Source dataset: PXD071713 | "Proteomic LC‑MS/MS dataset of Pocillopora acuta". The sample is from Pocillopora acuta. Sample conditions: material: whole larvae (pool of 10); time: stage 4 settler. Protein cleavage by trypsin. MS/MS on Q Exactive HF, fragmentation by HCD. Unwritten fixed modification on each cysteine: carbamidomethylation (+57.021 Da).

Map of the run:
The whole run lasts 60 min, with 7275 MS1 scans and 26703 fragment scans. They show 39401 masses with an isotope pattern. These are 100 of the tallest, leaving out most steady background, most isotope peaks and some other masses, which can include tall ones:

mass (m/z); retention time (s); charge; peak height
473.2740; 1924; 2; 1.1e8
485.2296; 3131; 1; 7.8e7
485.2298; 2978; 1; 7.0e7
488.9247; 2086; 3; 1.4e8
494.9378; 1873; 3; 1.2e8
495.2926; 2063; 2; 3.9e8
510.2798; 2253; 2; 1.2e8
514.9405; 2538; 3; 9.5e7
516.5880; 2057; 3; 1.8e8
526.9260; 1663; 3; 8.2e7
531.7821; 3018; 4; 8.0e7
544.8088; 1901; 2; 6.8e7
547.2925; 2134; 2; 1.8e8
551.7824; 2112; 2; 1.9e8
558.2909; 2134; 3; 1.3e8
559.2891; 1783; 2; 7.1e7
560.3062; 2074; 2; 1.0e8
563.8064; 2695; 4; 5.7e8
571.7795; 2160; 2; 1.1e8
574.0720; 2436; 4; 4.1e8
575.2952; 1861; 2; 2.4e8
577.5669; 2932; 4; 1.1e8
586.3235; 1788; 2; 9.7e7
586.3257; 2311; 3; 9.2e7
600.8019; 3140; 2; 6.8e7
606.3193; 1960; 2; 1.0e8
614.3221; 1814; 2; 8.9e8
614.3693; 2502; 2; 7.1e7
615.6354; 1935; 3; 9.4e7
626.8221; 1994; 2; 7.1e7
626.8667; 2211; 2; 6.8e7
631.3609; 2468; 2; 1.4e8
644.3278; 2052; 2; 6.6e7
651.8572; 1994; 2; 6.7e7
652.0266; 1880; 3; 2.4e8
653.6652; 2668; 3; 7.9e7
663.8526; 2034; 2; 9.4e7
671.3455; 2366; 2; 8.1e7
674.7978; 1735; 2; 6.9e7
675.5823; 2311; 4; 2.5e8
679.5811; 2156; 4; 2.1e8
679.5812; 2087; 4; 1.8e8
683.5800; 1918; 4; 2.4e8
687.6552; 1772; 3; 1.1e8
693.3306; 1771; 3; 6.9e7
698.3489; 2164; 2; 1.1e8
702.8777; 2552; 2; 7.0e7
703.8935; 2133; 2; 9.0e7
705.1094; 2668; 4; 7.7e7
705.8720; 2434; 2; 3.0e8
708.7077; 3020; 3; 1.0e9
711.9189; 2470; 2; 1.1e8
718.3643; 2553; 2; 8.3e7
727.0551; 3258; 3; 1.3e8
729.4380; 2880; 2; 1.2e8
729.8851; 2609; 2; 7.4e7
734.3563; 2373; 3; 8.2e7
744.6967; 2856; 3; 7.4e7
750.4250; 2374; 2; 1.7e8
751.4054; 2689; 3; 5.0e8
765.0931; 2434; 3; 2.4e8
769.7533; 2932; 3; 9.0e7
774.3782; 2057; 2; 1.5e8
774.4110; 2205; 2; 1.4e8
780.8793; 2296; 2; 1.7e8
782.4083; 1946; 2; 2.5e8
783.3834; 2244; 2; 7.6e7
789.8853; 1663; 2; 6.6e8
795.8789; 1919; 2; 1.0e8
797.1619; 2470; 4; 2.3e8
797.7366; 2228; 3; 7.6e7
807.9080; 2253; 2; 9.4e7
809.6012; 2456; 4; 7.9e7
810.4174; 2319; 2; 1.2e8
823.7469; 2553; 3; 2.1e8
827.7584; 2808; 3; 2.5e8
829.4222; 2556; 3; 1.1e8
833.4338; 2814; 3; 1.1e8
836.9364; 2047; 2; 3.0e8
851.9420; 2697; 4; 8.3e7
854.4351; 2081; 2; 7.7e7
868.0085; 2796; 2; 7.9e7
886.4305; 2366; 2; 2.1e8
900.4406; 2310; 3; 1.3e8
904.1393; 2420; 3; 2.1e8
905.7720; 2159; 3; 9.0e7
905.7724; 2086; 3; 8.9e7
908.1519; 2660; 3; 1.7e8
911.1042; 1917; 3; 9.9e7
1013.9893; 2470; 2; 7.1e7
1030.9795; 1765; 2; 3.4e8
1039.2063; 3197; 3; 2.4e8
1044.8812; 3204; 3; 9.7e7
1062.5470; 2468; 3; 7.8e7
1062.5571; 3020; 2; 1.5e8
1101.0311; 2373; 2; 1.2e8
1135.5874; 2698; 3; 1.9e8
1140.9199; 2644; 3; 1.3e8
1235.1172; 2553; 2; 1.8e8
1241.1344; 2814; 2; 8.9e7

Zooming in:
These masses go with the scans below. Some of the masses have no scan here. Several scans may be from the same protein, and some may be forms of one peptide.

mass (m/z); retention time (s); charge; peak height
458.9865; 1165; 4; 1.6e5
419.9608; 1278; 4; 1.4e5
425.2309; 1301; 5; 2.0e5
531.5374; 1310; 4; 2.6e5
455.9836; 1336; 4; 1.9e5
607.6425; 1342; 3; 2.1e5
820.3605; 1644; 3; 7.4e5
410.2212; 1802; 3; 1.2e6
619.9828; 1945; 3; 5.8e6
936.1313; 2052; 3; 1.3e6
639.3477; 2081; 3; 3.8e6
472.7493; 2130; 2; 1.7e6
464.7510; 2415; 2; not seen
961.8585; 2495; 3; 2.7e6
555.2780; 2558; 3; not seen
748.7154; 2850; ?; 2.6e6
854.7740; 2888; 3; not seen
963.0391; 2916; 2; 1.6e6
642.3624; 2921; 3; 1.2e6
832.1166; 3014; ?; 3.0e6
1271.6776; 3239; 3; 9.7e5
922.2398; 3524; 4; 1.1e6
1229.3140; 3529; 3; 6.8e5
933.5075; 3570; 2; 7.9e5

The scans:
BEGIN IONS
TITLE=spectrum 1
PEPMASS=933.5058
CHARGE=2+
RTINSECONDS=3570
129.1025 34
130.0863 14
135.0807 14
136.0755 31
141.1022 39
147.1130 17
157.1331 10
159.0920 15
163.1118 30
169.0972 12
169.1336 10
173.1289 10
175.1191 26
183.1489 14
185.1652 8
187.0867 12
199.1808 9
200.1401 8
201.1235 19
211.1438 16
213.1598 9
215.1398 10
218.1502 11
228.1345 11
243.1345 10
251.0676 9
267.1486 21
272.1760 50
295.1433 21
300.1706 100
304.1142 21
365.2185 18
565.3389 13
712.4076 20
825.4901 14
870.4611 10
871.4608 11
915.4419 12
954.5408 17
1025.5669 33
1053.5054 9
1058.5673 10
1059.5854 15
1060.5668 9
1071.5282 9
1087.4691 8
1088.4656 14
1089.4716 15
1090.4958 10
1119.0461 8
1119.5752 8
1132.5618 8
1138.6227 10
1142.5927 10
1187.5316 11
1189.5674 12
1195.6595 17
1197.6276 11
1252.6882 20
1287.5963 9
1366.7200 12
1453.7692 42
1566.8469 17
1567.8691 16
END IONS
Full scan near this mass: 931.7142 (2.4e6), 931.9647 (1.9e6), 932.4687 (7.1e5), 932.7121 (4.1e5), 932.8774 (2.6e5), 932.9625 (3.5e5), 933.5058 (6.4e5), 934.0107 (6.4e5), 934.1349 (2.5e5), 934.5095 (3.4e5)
Matched peaks: 147.1130 [y1] | 218.1502 [y2] | 365.2185 [y3] | 565.3389 [y5] | 712.4076 [y6] | 825.4901 [y7] | 954.5408 [y8] | 1025.5669 [y9] | 1195.6595 [y11] | 1252.6882 [y12] | 1366.7200 [y13] | 1453.7692 [y14] | 1566.8469 [y15] | 300.1706 [b2] | 129.1025 [y1-H2O] | 130.0863 [y1-NH3] | 200.1401 [y2-H2O] | 201.1235 [y2-NH3] | 272.1760 [a2] | 215.1398 [internal EI-CO] | 228.1345 [internal GGL] | 243.1345 [internal EI] | 159.0920 [immonium W]
Peptide matches:
  IWISNGGLAEIFTVFAK | strong, 90%

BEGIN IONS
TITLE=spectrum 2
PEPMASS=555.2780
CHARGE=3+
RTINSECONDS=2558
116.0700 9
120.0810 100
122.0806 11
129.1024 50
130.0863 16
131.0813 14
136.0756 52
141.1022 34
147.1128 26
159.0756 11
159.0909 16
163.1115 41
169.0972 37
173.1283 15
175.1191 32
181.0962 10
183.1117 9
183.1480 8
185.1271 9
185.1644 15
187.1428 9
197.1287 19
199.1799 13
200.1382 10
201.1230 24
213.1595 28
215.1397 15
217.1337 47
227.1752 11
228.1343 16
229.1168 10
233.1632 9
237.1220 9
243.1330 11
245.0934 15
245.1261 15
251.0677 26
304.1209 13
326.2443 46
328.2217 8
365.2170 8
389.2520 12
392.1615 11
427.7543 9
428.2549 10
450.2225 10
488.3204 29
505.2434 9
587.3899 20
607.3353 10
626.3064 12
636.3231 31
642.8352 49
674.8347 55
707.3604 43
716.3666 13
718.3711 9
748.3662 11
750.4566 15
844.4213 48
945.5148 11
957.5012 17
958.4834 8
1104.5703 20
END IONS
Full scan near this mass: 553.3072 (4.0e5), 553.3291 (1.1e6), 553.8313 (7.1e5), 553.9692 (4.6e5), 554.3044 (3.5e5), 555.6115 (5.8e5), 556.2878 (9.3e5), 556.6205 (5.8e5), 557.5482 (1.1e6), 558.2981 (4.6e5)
Matched peaks: 175.1191 [y1] | 636.3231 [y5] | 707.3604 [y6] | 844.4213 [y7] | 957.5012 [y8] | 1104.5703 [y9] | 626.3064 [y10 2+] | 674.8347 [y11 2+] | 450.2225 [y11 3+] | 748.3662 [y12 2+] | 169.0972 [b2] | 642.8352 [y11-CH4SO 2+] | 716.3666 [y12-CH4SO 2+] | 141.1022 [a2] | 392.1615 [internal FPM[Oxidation]] | 505.2434 [internal PM[Oxidation]FL] | 120.0810 [immonium F] | 159.0909 [immonium W]
Peptide matches:
  APFPM[Oxidation]FLHAGWFAR | very strong, 99%

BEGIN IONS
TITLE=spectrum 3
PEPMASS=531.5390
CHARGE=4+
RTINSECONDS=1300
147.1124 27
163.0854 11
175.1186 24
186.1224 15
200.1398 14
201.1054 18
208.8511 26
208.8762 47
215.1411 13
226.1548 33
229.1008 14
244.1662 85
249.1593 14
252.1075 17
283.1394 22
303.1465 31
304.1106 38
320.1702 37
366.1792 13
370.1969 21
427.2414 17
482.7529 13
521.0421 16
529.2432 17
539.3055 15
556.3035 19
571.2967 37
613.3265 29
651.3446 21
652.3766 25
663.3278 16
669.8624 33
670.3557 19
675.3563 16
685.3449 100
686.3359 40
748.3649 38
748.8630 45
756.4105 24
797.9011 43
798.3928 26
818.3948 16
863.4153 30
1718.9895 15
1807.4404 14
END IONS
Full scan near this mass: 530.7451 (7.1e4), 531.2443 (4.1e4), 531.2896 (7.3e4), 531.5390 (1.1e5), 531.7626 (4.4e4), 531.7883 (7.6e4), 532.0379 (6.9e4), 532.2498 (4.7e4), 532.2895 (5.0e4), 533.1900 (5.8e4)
Matched peaks: 147.1124 [y1] | 244.1662 [y2] | 556.3035 [y9 2+] | 613.3265 [y10 2+] | 669.8624 [y11 2+] | 320.1702 [b2] | 571.2967 [b5] | 685.3449 [b6] | 226.1548 [y2-H2O] | 303.1465 [b2-NH3] | 366.1792 [internal PPGN]
Peptide matches:
  YRPPGNVINHFQNNVKPK at M+1 | strong, 90%

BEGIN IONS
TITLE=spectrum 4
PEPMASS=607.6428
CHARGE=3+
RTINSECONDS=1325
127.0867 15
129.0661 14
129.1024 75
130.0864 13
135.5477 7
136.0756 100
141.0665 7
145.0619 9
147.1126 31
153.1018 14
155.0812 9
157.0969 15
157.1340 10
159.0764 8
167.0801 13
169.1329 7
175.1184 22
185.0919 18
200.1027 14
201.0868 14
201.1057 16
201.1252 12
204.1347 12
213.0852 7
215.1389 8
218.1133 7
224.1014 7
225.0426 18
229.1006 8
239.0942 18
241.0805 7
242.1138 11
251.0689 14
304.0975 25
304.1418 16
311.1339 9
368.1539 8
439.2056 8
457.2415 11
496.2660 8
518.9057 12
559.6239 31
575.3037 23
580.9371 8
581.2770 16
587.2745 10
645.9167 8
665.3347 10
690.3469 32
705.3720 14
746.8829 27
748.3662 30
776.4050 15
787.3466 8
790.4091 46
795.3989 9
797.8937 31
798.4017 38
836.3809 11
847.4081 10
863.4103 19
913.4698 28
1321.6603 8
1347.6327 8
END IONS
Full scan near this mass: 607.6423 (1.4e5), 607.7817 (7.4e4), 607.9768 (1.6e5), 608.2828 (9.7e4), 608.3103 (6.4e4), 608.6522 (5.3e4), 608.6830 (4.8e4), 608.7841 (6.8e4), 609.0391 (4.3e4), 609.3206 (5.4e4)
Matched peaks: 147.1126 [y1] | 705.3720 [y7] | 776.4050 [y8] | 913.4698 [y9] | 457.2415 [y9 2+] | 575.3037 [y11 2+] | 690.3469 [y13 2+] | 746.8829 [y14 2+] | 790.4091 [y15 2+] | 559.6239 [y16 3+] | 145.0619 [b2] | 242.1138 [b3] | 129.1024 [y1-H2O] | 130.0864 [y1-NH3] | 201.1252 [y2-NH3] | 224.1014 [b3-H2O] | 311.1339 [b4-H2O] | 368.1539 [internal TEH]
Peptide matches:
  SGPSLTEHVHADLATSAK | very strong, 99%

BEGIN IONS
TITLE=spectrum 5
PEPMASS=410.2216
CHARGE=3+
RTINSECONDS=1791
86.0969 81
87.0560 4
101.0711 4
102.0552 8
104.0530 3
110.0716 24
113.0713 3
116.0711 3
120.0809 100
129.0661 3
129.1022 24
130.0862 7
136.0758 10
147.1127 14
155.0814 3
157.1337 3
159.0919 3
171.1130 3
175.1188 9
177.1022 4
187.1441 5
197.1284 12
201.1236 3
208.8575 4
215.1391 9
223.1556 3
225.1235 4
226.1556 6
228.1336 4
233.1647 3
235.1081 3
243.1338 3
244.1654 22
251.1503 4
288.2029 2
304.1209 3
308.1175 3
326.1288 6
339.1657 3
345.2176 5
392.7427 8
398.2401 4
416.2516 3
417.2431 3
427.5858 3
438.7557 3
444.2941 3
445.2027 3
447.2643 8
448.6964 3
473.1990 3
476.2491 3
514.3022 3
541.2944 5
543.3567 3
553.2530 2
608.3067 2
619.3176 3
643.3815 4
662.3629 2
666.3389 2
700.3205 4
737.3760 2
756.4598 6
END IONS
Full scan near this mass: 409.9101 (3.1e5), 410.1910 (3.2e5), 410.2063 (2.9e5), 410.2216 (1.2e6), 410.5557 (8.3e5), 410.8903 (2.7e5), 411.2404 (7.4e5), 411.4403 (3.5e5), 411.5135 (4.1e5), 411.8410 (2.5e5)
Matched peaks: 147.1127 [y1] | 244.1654 [y2] | 345.2176 [y3] | 416.2516 [y4] | 643.3815 [y6] | 756.4598 [y7] | 447.2643 [y8 2+] | 541.2944 [y10 2+] | 473.1990 [b4] | 700.3205 [b6] | 129.1022 [y1-H2O] | 130.0862 [y1-NH3] | 226.1556 [y2-H2O] | 398.2401 [y4-H2O] | 438.7557 [y8-NH3 2+] | 177.1022 [a2] | 445.2027 [a4] | 223.1556 [internal HL-CO] | 228.1336 [internal LN] | 251.1503 [internal HL] | 326.1288 [internal GMH] | 86.0969 [immonium L/I] | 87.0560 [immonium N] | 104.0530 [immonium M] | 110.0716 [immonium H] | 120.0809 [immonium F]
Peptide matches:
  FGMHLNIATPK | very strong, 99%

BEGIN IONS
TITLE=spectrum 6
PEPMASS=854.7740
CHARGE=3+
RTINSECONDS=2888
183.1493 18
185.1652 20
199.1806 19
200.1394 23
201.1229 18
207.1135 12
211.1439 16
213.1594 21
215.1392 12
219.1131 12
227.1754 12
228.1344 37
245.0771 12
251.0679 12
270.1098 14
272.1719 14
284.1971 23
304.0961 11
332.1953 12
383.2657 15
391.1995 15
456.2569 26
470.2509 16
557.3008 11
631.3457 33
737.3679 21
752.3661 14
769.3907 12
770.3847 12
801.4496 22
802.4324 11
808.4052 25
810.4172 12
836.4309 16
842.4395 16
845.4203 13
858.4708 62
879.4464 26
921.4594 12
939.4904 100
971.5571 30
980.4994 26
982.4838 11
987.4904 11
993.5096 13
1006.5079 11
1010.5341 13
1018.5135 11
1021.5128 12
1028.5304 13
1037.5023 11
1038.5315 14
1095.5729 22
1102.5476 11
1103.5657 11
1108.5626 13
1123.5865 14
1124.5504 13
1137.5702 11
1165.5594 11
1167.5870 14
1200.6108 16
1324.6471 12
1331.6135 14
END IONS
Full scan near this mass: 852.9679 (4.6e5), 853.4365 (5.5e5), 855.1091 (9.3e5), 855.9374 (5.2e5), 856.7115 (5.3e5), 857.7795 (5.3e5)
Matched peaks: 332.1953 [y3] | 631.3457 [y6] | 801.4496 [y8] | 858.4708 [y9] | 971.5571 [y10] | 213.1594 [b2] | 284.1971 [b3] | 383.2657 [b4] | 1331.6135 [b13] | 200.1394 [y2-H2O] | 201.1229 [y2-NH3] | 557.3008 [y5-NH3] | 185.1652 [a2] | 228.1344 [internal LGG]
Peptide matches:
  LVAVIGDEDTCTGFLLGGIGEINAK | strong, 90%

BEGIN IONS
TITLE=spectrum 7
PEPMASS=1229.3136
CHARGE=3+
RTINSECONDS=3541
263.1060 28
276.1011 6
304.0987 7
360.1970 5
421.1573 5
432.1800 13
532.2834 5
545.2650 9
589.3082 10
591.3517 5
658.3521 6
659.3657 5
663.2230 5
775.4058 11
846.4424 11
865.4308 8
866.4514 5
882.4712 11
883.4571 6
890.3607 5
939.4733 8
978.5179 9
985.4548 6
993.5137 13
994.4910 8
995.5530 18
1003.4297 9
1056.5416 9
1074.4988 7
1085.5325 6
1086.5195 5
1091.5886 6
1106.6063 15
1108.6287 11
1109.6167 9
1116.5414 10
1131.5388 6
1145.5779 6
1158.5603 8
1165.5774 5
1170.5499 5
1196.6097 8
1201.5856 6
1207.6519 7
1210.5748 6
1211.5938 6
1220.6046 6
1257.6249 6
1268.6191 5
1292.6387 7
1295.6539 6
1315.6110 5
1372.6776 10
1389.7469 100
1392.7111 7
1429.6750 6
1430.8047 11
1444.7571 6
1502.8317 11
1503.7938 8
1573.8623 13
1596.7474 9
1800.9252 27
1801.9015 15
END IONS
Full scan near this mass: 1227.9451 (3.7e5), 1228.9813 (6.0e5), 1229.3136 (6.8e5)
Matched peaks: 360.1970 [y3] | 532.2834 [y5] | 589.3082 [y6] | 775.4058 [y8] | 846.4424 [y9] | 993.5137 [y10] | 1106.6063 [y11] | 1389.7469 [y14] | 1502.8317 [y15] | 1573.8623 [y16] | 882.4712 [b9] | 995.5530 [b10] | 1108.6287 [b11] | 1392.7111 [y27-H2O 2+] | 865.4308 [b9-NH3] | 978.5179 [b10-NH3] | 1091.5886 [b11-NH3]
Peptide matches:
  ILELGGNNAIIVM[Oxidation]DDADLNLAIPSVLFASVGTAGQR at M+2 | weak, 60%
  ILELGGNNAIIVM[Oxidation]DDADLN[Deamidated]LAIPSVLFASVGTAGQR at M+1 | very weak, 25%

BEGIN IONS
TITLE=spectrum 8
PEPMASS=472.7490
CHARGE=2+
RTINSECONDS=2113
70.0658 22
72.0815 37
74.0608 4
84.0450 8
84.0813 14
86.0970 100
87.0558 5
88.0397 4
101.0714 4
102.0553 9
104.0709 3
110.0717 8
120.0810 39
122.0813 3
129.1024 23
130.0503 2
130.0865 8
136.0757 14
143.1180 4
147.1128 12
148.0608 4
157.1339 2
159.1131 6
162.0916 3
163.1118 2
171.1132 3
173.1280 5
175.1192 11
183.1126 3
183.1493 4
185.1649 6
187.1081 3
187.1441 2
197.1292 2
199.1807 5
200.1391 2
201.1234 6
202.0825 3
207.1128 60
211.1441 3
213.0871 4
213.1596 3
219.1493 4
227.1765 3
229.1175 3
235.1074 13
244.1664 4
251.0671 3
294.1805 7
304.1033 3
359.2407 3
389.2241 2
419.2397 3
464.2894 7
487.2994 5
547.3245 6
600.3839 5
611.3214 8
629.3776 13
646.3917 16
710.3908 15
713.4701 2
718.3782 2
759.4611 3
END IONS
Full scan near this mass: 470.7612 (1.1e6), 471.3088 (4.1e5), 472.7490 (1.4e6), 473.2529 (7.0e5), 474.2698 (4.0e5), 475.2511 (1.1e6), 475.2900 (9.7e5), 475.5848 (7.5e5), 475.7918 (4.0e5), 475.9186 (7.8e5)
Matched peaks: 147.1128 [y1] | 294.1805 [y2] | 464.2894 [y4] | 611.3214 [y5] | 710.3908 [y6] | 235.1074 [b2] | 129.1024 [y1-H2O] | 130.0865 [y1-NH3] | 547.3245 [y5-CH4SO] | 646.3917 [y6-CH4SO] | 207.1128 [a2] | 143.1180 [internal GL-CO] | 171.1132 [internal GL] | 72.0815 [immonium V] | 84.0813 [immonium K-NH3] | 86.0970 [immonium L/I] | 120.0810 [immonium F]
Peptide matches:
  SFVM[Oxidation]GLFK | very strong, 99%

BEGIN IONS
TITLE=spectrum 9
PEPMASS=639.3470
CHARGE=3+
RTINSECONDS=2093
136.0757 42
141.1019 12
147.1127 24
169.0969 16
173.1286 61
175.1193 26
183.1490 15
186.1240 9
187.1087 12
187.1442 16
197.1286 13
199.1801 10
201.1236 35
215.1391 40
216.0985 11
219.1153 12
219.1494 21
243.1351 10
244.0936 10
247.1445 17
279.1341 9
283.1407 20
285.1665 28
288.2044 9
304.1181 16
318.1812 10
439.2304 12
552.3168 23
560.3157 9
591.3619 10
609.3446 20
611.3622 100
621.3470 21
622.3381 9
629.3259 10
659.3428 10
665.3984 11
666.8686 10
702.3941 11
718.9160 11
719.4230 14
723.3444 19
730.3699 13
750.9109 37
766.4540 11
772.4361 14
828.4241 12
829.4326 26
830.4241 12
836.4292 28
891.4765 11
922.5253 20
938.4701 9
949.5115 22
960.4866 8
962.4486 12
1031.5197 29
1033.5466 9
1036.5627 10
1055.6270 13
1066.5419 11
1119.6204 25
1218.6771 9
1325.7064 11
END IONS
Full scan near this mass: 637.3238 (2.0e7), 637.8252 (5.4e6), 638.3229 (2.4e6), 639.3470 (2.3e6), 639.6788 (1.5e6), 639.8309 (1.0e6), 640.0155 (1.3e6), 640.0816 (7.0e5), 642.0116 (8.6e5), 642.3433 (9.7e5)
Matched peaks: 175.1193 [y1] | 723.3444 [y6] | 836.4292 [y7] | 949.5115 [y8] | 1119.6204 [y10] | 560.3157 [y10 2+] | 1218.6771 [y11] | 666.8686 [y12 2+] | 702.3941 [y13 2+] | 750.9109 [y14 2+] | 201.1236 [b2] | 659.3428 [y6-CH4SO] | 772.4361 [y7-CH4SO] | 1055.6270 [y10-CH4SO] | 718.9160 [y14-CH4SO 2+] | 173.1286 [a2] | 283.1407 [internal NPA] | 439.2304 [internal PANVG] | 552.3168 [internal PANVGL] | 719.4230 [y14-CH4SO 2+ 13C]
Peptide matches:
  SLTNPANVGLILSEGM[Oxidation]KR | very strong, 99%

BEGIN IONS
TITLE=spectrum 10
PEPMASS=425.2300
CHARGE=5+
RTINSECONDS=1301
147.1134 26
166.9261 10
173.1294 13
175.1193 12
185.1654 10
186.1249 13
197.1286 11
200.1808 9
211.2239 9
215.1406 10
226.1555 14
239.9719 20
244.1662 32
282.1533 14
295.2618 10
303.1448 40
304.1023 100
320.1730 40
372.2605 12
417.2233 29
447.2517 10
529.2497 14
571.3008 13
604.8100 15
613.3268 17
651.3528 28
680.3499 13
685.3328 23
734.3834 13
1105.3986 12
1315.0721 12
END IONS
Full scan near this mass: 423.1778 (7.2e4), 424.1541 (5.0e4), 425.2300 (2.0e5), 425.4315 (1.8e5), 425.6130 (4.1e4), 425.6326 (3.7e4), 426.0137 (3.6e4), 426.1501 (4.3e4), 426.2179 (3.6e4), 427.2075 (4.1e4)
Matched peaks: 147.1134 [y1] | 244.1662 [y2] | 372.2605 [y3] | 613.3268 [y10 2+] | 320.1730 [b2] | 417.2233 [b3] | 571.3008 [b5] | 226.1555 [y2-H2O] | 604.8100 [y10-NH3 2+] | 303.1448 [b2-NH3]
Peptide matches:
  YRPPGNVINHFQNNVKPK | strong, 90%

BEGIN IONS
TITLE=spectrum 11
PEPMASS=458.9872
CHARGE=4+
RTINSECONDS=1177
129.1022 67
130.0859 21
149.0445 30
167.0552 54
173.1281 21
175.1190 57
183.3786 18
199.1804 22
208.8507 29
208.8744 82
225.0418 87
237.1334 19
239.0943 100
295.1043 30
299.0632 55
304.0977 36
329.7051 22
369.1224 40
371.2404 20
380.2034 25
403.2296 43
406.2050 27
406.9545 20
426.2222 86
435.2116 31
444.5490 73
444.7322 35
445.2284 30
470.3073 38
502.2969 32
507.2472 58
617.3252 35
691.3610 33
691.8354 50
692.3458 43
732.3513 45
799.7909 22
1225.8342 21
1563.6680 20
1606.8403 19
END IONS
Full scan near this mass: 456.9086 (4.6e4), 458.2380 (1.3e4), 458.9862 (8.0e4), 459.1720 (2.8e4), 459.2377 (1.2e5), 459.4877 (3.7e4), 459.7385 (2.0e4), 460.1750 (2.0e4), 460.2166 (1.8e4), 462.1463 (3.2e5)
Matched peaks: 175.1190 [y1] | 403.2296 [y3] | 502.2969 [y4] | 617.3252 [y5] | 732.3513 [y6] | 435.2116 [y7 2+] | 371.2404 [b3] | 470.3073 [b4] | 426.2222 [b7 2+] | 406.2050 [b10 3+] | 444.5490 [b11 3+]
Peptide matches:
  RLTVHEDIHDDVVER | very strong, 99%

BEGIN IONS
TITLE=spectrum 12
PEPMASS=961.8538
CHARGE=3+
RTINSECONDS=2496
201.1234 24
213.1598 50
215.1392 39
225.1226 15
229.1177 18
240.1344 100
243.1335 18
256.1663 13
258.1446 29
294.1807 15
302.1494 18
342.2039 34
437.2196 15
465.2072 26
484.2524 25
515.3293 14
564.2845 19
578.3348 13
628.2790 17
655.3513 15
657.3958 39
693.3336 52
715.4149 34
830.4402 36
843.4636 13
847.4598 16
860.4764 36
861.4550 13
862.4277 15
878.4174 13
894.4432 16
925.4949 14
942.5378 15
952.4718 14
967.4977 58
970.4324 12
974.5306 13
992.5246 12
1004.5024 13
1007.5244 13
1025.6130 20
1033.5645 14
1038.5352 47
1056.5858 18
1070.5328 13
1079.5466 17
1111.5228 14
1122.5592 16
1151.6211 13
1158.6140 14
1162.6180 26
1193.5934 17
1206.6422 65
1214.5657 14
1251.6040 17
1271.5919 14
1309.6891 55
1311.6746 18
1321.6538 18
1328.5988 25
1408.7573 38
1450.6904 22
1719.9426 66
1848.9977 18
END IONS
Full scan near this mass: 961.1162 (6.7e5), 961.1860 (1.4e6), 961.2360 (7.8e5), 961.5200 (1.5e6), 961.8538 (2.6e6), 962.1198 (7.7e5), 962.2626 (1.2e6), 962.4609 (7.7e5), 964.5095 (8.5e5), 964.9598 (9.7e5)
Matched peaks: 515.3293 [y4] | 715.4149 [y6] | 830.4402 [y7] | 967.4977 [y8] | 484.2524 [y8 2+] | 1038.5352 [y9] | 1151.6211 [y10] | 1309.6891 [y12] | 655.3513 [y12 2+] | 1408.7573 [y13] | 1719.9426 [y16] | 860.4764 [y16 2+] | 1848.9977 [y17] | 974.5306 [y18 2+] | 1206.6422 [y22 2+] | 847.4598 [y23 3+] | 213.1598 [b2] | 342.2039 [b3] | 1033.5645 [b9] | 1162.6180 [b10] | 201.1234 [internal VT] | 215.1392 [internal TI] | 225.1226 [internal LE-H2O] | 229.1177 [internal VE] | 240.1344 [internal EK-H2O] | 243.1335 [internal LE] | 258.1446 [internal EK] | 302.1494 [internal PGF] | 564.2845 [internal PGFYV]
Peptide matches:
  VLEKPGFYVEPTIVTGLAHDAEIVQR at M+2 | very strong, 99%

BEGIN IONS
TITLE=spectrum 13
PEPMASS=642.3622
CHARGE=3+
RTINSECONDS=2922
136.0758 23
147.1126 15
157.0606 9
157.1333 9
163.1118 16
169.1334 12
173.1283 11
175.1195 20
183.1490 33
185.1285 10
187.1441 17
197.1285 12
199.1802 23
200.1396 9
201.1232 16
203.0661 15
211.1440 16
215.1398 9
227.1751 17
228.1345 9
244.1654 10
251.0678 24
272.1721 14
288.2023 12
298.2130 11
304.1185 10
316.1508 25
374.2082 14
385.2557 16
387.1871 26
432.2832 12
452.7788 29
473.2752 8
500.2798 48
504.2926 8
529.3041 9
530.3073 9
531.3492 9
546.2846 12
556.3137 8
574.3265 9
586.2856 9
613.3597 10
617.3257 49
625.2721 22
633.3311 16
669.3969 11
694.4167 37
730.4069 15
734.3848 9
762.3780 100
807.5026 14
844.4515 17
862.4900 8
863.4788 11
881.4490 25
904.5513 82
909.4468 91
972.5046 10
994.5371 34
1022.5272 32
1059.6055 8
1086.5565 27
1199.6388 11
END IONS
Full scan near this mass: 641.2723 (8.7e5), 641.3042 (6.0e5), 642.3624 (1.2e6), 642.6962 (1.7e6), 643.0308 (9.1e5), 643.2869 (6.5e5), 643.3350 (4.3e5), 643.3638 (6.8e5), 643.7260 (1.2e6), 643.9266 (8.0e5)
Matched peaks: 175.1195 [y1] | 288.2023 [y2] | 546.2846 [y4] | 617.3257 [y5] | 730.4069 [y6] | 844.4515 [y7] | 972.5046 [y8] | 1086.5565 [y9] | 1199.6388 [y10] | 203.0661 [b2] | 316.1508 [b3] | 387.1871 [b4] | 500.2798 [b5] | 613.3597 [b6] | 298.2130 [internal IAI]
Peptide matches:
  SDIAILLINQNIAEEIR | very strong, 99%

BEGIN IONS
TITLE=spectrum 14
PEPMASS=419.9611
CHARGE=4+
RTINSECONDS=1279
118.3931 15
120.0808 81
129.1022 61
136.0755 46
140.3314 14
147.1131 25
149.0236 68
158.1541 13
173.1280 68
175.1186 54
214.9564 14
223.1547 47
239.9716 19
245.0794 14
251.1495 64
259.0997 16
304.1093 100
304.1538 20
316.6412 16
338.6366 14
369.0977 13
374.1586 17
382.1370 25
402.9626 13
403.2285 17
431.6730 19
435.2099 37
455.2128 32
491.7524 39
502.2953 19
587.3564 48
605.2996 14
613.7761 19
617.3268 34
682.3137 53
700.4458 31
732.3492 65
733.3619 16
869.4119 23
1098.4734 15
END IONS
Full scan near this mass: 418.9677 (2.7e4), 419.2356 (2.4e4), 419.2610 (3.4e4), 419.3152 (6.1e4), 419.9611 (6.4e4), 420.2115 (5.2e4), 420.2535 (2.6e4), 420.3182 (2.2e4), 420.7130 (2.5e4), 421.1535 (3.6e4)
Against scan 11, the neutral mass is about 156.10 Da lighter. Shared peaks include that scan's y1, y3, y4, y5, y6 and y7 2+.
Matched peaks: 175.1186 [y1] | 403.2285 [y3] | 502.2953 [y4] | 617.3268 [y5] | 732.3492 [y6] | 869.4119 [y7] | 435.2099 [y7 2+] | 491.7524 [y8 2+] | 613.7761 [y10 2+] | 682.3137 [y11 2+] | 455.2128 [y11 3+] | 382.1370 [internal HED]
Peptide matches:
  LTVHEDIHDDVVER | very strong, 99%

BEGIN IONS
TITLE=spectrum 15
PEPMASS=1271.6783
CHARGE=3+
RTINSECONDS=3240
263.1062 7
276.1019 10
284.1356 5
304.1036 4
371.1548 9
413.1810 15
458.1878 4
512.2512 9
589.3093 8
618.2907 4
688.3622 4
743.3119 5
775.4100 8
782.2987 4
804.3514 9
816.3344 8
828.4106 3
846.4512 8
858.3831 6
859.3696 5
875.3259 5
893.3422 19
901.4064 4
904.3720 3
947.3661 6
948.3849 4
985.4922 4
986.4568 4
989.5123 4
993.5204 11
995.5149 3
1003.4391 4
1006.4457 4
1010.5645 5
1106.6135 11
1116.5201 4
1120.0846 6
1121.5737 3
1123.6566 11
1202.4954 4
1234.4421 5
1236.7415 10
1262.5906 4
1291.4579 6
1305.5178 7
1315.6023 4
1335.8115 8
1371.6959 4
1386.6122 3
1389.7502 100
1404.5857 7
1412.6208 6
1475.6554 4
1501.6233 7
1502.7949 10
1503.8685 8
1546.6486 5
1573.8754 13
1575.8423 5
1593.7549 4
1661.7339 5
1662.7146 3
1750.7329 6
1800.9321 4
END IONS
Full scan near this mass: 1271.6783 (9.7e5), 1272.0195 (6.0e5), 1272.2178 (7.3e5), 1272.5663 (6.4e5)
Matched peaks: 589.3093 [y6] | 775.4100 [y8] | 846.4512 [y9] | 993.5204 [y10] | 1106.6135 [y11] | 1389.7502 [y14] | 1573.8754 [y16] | 1010.5645 [b10] | 1123.6566 [b11] | 1236.7415 [b12] | 1335.8115 [b13] | 1120.0846 [b21 2+]
Peptide matches:
  KILELGGNNAIIVM[Oxidation]DDADLNLAIPSVLFASVGTAGQR at M+1 | strong, 85%

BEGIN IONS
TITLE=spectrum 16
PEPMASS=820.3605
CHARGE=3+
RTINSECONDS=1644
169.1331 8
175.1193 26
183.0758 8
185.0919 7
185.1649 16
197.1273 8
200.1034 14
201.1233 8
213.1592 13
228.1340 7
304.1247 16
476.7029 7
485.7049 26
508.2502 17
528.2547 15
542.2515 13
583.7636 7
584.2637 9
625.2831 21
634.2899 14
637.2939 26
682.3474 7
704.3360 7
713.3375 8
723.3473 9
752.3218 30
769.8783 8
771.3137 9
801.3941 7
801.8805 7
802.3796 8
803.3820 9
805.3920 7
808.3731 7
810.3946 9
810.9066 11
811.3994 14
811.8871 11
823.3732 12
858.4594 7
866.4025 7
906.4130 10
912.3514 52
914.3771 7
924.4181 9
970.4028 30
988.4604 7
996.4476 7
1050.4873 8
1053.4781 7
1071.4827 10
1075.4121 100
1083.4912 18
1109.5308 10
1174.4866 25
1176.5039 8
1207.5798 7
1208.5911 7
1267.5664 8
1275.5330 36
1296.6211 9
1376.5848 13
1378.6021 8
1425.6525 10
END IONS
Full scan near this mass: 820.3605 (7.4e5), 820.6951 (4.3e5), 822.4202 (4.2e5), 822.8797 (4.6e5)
Matched peaks: 175.1193 [y1] | 508.2502 [y4] | 637.2939 [y5] | 912.3514 [y7] | 1075.4121 [y8] | 1174.4866 [y9] | 1275.5330 [y10] | 1376.5848 [y11] | 200.1034 [b2] | 752.3218 [b7] | 823.3732 [b8] | 970.4028 [b9] | 485.7049 [b9 2+] | 1083.4912 [b10] | 542.2515 [b10 2+] | 183.0758 [b2-NH3] | 906.4130 [b9-CH4SO] | 476.7029 [b9-H2O 2+] | 583.7636 [b11-H2O 2+] | 584.2637 [b11-NH3 2+] | 1267.5664 [b12-H2O] | 634.2899 [b12-H2O 2+] | 201.1233 [internal TV]
Peptide matches:
  AQSAQHEAM[Oxidation]ITTVYCDEAFDR | very strong, 99%

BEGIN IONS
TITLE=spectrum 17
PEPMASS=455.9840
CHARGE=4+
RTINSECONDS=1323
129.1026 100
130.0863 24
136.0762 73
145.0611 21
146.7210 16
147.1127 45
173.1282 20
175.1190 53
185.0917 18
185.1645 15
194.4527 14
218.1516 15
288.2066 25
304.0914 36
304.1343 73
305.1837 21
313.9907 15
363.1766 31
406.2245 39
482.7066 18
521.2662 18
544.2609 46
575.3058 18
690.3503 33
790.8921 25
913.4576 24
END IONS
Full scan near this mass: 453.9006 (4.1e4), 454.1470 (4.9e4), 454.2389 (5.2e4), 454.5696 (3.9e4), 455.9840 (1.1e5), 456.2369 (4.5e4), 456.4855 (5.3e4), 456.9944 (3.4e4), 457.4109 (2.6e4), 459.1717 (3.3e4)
The same neutral mass as scan 4, in a different charge state and at about the same time. Shared peaks include that scan's b2, y1, y9, y11 2+ and y13 2+.
Matched peaks: 147.1127 [y1] | 218.1516 [y2] | 305.1837 [y3] | 406.2245 [y4] | 913.4576 [y9] | 575.3058 [y11 2+] | 690.3503 [y13 2+] | 145.0611 [b2] | 129.1026 [y1-H2O] | 130.0863 [y1-NH3]
Peptide matches:
  SGPSLTEHVHADLATSAK | strong, 90%

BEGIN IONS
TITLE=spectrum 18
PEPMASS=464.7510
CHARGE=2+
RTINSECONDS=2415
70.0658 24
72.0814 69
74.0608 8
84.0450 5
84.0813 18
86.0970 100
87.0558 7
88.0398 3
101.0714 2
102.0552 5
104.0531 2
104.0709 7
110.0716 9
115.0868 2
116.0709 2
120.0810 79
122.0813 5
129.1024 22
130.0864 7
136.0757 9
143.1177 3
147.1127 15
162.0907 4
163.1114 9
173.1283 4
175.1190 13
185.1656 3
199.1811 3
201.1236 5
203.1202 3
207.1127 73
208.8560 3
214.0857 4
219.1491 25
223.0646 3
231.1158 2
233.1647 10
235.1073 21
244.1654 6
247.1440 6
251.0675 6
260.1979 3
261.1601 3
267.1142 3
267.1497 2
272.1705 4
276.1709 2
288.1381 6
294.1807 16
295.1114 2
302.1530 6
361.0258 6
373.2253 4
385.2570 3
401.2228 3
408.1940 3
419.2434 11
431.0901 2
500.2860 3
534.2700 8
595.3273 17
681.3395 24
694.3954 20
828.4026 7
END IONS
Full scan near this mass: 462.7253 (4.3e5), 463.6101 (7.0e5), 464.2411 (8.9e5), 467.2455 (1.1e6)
Relative to scan 8, this peptide measures about 16.00 Da lighter. The peaks in common include that scan's b2, y1 and y2. Shifted by that mass: scan 8's y5 to 595.3273, y6 to 694.3954.
Matched peaks: 147.1127 [y1] | 294.1807 [y2] | 595.3273 [y5] | 694.3954 [y6] | 235.1073 [b2] | 129.1024 [y1-H2O] | 130.0864 [y1-NH3] | 276.1709 [y2-H2O] | 207.1127 [a2] | 203.1202 [internal VM-CO] | 219.1491 [internal FV-CO] | 231.1158 [internal VM] | 233.1647 [internal LF-CO] | 247.1440 [internal FV] | 261.1601 [internal LF] | 288.1381 [internal VMG] | 302.1530 [internal MGL] | 401.2228 [internal VMGL] | 72.0814 [immonium V] | 84.0813 [immonium K-NH3] | 86.0970 [immonium L/I] | 104.0531 [immonium M] | 120.0810 [immonium F]
Peptide matches:
  SFVMGLFK | very strong, 98%

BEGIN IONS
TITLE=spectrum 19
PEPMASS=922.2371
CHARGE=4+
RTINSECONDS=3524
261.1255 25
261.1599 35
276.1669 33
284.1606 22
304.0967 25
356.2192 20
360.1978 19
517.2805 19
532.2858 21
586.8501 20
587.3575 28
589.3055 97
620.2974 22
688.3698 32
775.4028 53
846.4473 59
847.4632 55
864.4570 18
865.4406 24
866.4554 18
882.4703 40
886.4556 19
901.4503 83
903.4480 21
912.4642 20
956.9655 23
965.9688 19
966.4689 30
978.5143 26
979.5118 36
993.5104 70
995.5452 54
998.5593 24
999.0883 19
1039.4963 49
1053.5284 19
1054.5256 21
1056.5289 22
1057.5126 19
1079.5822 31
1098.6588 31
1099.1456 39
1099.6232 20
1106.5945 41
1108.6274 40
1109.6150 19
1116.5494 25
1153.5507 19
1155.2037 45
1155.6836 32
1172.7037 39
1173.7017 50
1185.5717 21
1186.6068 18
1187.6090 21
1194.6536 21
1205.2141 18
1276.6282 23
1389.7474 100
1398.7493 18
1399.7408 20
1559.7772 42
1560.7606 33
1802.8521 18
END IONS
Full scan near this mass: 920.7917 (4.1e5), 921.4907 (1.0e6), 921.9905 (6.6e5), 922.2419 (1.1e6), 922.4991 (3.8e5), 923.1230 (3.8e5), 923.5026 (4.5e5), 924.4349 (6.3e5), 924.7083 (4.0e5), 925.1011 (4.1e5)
Matched peaks: 360.1978 [y3] | 532.2858 [y5] | 589.3055 [y6] | 688.3698 [y7] | 775.4028 [y8] | 846.4473 [y9] | 993.5104 [y10] | 1106.5945 [y11] | 1389.7474 [y14] | 356.2192 [b3] | 882.4703 [b9] | 995.5452 [b10] | 1108.6274 [b11] | 864.4570 [b9-H2O] | 865.4406 [b9-NH3] | 978.5143 [b10-NH3] | 284.1606 [internal PSV] | 979.5118 [b10-NH3 13C]
Peptide matches:
  ILELGGNNAIIVM[Oxidation]DDADLN[Deamidated]LAIPSVLFASVGTAGQR at M+1 | weak, 50%
  ILELGGNNAIIVM[Oxidation]DDADLNLAIPSVLFASVGTAGQR at M+2 | weak, 40%

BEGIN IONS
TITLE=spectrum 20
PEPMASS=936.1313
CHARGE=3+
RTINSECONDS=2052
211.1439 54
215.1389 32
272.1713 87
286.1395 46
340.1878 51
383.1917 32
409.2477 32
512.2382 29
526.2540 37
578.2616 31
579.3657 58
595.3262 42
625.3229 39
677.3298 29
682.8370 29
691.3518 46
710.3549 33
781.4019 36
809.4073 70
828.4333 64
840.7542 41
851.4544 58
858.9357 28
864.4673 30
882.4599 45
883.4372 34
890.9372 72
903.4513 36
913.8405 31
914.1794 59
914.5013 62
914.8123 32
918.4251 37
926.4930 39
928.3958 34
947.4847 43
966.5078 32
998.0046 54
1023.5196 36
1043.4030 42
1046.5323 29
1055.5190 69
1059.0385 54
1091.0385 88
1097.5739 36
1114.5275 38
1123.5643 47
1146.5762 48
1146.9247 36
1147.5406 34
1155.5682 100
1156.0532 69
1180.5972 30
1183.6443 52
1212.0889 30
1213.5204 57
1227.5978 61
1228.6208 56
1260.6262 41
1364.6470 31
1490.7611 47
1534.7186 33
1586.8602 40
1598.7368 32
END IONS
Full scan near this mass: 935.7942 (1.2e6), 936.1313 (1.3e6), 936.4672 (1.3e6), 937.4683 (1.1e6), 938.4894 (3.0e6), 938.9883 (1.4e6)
Matched peaks: 579.3657 [y4] | 1227.5978 [y10] | 1364.6470 [y11] | 682.8370 [y11 2+] | 809.4073 [y14 2+] | 890.9372 [y15 2+] | 947.4847 [y16 2+] | 998.0046 [y17 2+] | 1055.5190 [y18 2+] | 1091.0385 [y19 2+] | 1155.5682 [y20 2+] | 1212.0889 [y21 2+] | 1260.6262 [y22 2+] | 840.7542 [y22 3+] | 286.1395 [b3] | 383.1917 [b4] | 625.3229 [b6] | 1123.5643 [y9-NH3] | 858.9357 [y15-CH4SO 2+] | 1023.5196 [y18-CH4SO 2+] | 1059.0385 [y19-CH4SO 2+] | 1228.6208 [y22-CH4SO 2+] | 340.1878 [internal PLE] | 526.2540 [internal PLEAD]
Peptide matches:
  IGDPLEADTLYGPVHSEM[Oxidation]AVDIYKR at M+1 | very strong, 99%

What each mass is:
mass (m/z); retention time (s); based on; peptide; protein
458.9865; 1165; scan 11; RLTVHEDIHDDVVER; aldehyde dehydrogenase (NAD(+)) (A0A3M6TN89)
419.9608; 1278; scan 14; LTVHEDIHDDVVER; aldehyde dehydrogenase (NAD(+)) (A0A3M6TN89)
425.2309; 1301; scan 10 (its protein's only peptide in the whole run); YRPPGNVINHFQNNVKPK; SCP domain-containing protein (A0A3M6UW74) (rests on one peptide)
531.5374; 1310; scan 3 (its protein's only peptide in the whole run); YRPPGNVINHFQNNVKPK at M+1; SCP domain-containing protein (A0A3M6UW74) (rests on one peptide)
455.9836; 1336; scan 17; SGPSLTEHVHADLATSAK; Very long-chain specific acyl-CoA dehydrogenase, mitochondrial (A0A3M6T6K4)
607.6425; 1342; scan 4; SGPSLTEHVHADLATSAK; Very long-chain specific acyl-CoA dehydrogenase, mitochondrial (A0A3M6T6K4)
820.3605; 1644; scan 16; AQSAQHEAM[Oxidation]ITTVYCDEAFDR; Very long-chain specific acyl-CoA dehydrogenase, mitochondrial (A0A3M6T6K4)
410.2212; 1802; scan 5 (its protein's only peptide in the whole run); FGMHLNIATPK; ornithine carbamoyltransferase (A0A3M6UPR6) (rests on one peptide)
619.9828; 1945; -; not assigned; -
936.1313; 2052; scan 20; IGDPLEADTLYGPVHSEM[Oxidation]AVDIYKR at M+1; aldehyde dehydrogenase (NAD(+)) (A0A3M6TN89)
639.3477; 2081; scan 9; SLTNPANVGLILSEGM[Oxidation]KR; Very long-chain specific acyl-CoA dehydrogenase, mitochondrial (A0A3M6T6K4)
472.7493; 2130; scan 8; SFVM[Oxidation]GLFK; Very long-chain specific acyl-CoA dehydrogenase, mitochondrial (A0A3M6T6K4)
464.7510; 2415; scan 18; SFVMGLFK; Very long-chain specific acyl-CoA dehydrogenase, mitochondrial (A0A3M6T6K4)
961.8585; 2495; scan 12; VLEKPGFYVEPTIVTGLAHDAEIVQR at M+2; aldehyde dehydrogenase (NAD(+)) (A0A3M6TN89)
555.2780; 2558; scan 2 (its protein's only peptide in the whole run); APFPM[Oxidation]FLHAGWFAR; Uncharacterized protein (A0A3M6UWN4) (rests on one peptide)
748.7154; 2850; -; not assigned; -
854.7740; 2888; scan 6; LVAVIGDEDTCTGFLLGGIGEINAK; V-type proton ATPase subunit F (A0A3M6T8V5)
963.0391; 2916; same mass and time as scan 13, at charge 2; SDIAILLINQNIAEEIR; V-type proton ATPase subunit F (A0A3M6T8V5)
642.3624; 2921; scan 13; SDIAILLINQNIAEEIR; V-type proton ATPase subunit F (A0A3M6T8V5)
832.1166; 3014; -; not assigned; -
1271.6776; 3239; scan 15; KILELGGNNAIIVM[Oxidation]DDADLNLAIPSVLFASVGTAGQR at M+1; aldehyde dehydrogenase (NAD(+)) (A0A3M6TN89)
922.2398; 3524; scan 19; ILELGGNNAIIVM[Oxidation]DDADLN[Deamidated]LAIPSVLFASVGTAGQR at M+1 (uncertain); aldehyde dehydrogenase (NAD(+)) (A0A3M6TN89)
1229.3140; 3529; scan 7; ILELGGNNAIIVM[Oxidation]DDADLNLAIPSVLFASVGTAGQR at M+2 (uncertain); aldehyde dehydrogenase (NAD(+)) (A0A3M6TN89)
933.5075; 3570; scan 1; IWISNGGLAEIFTVFAK; Very long-chain specific acyl-CoA dehydrogenase, mitochondrial (A0A3M6T6K4)

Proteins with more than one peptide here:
- Scans 1, 4, 8, 9, 16, 17 and 18: 5 peptides of Very long-chain specific acyl-CoA dehydrogenase, mitochondrial (pdam_00000914, A0A3M6T6K4, Pocillopora damicornis). These scans cover residues 54-61, 230-246, 472-489, 498-515 and 574-594 of its 635 residues.
- Scans 6 and 13: 2 peptides of V-type proton ATPase subunit F (pdam_00007061, A0A3M6T8V5, Pocillopora damicornis). These scans cover residues 14-38 and 66-82 of its 126 residues.
- Scans 7, 11, 12, 14, 15, 19 and 20: 6 peptides of aldehyde dehydrogenase (NAD(+)) (pdam_00021400, A0A3M6TN89, Pocillopora damicornis). These scans cover residues 259-295, 301-315, 325-349 and 367-392 of its 505 residues.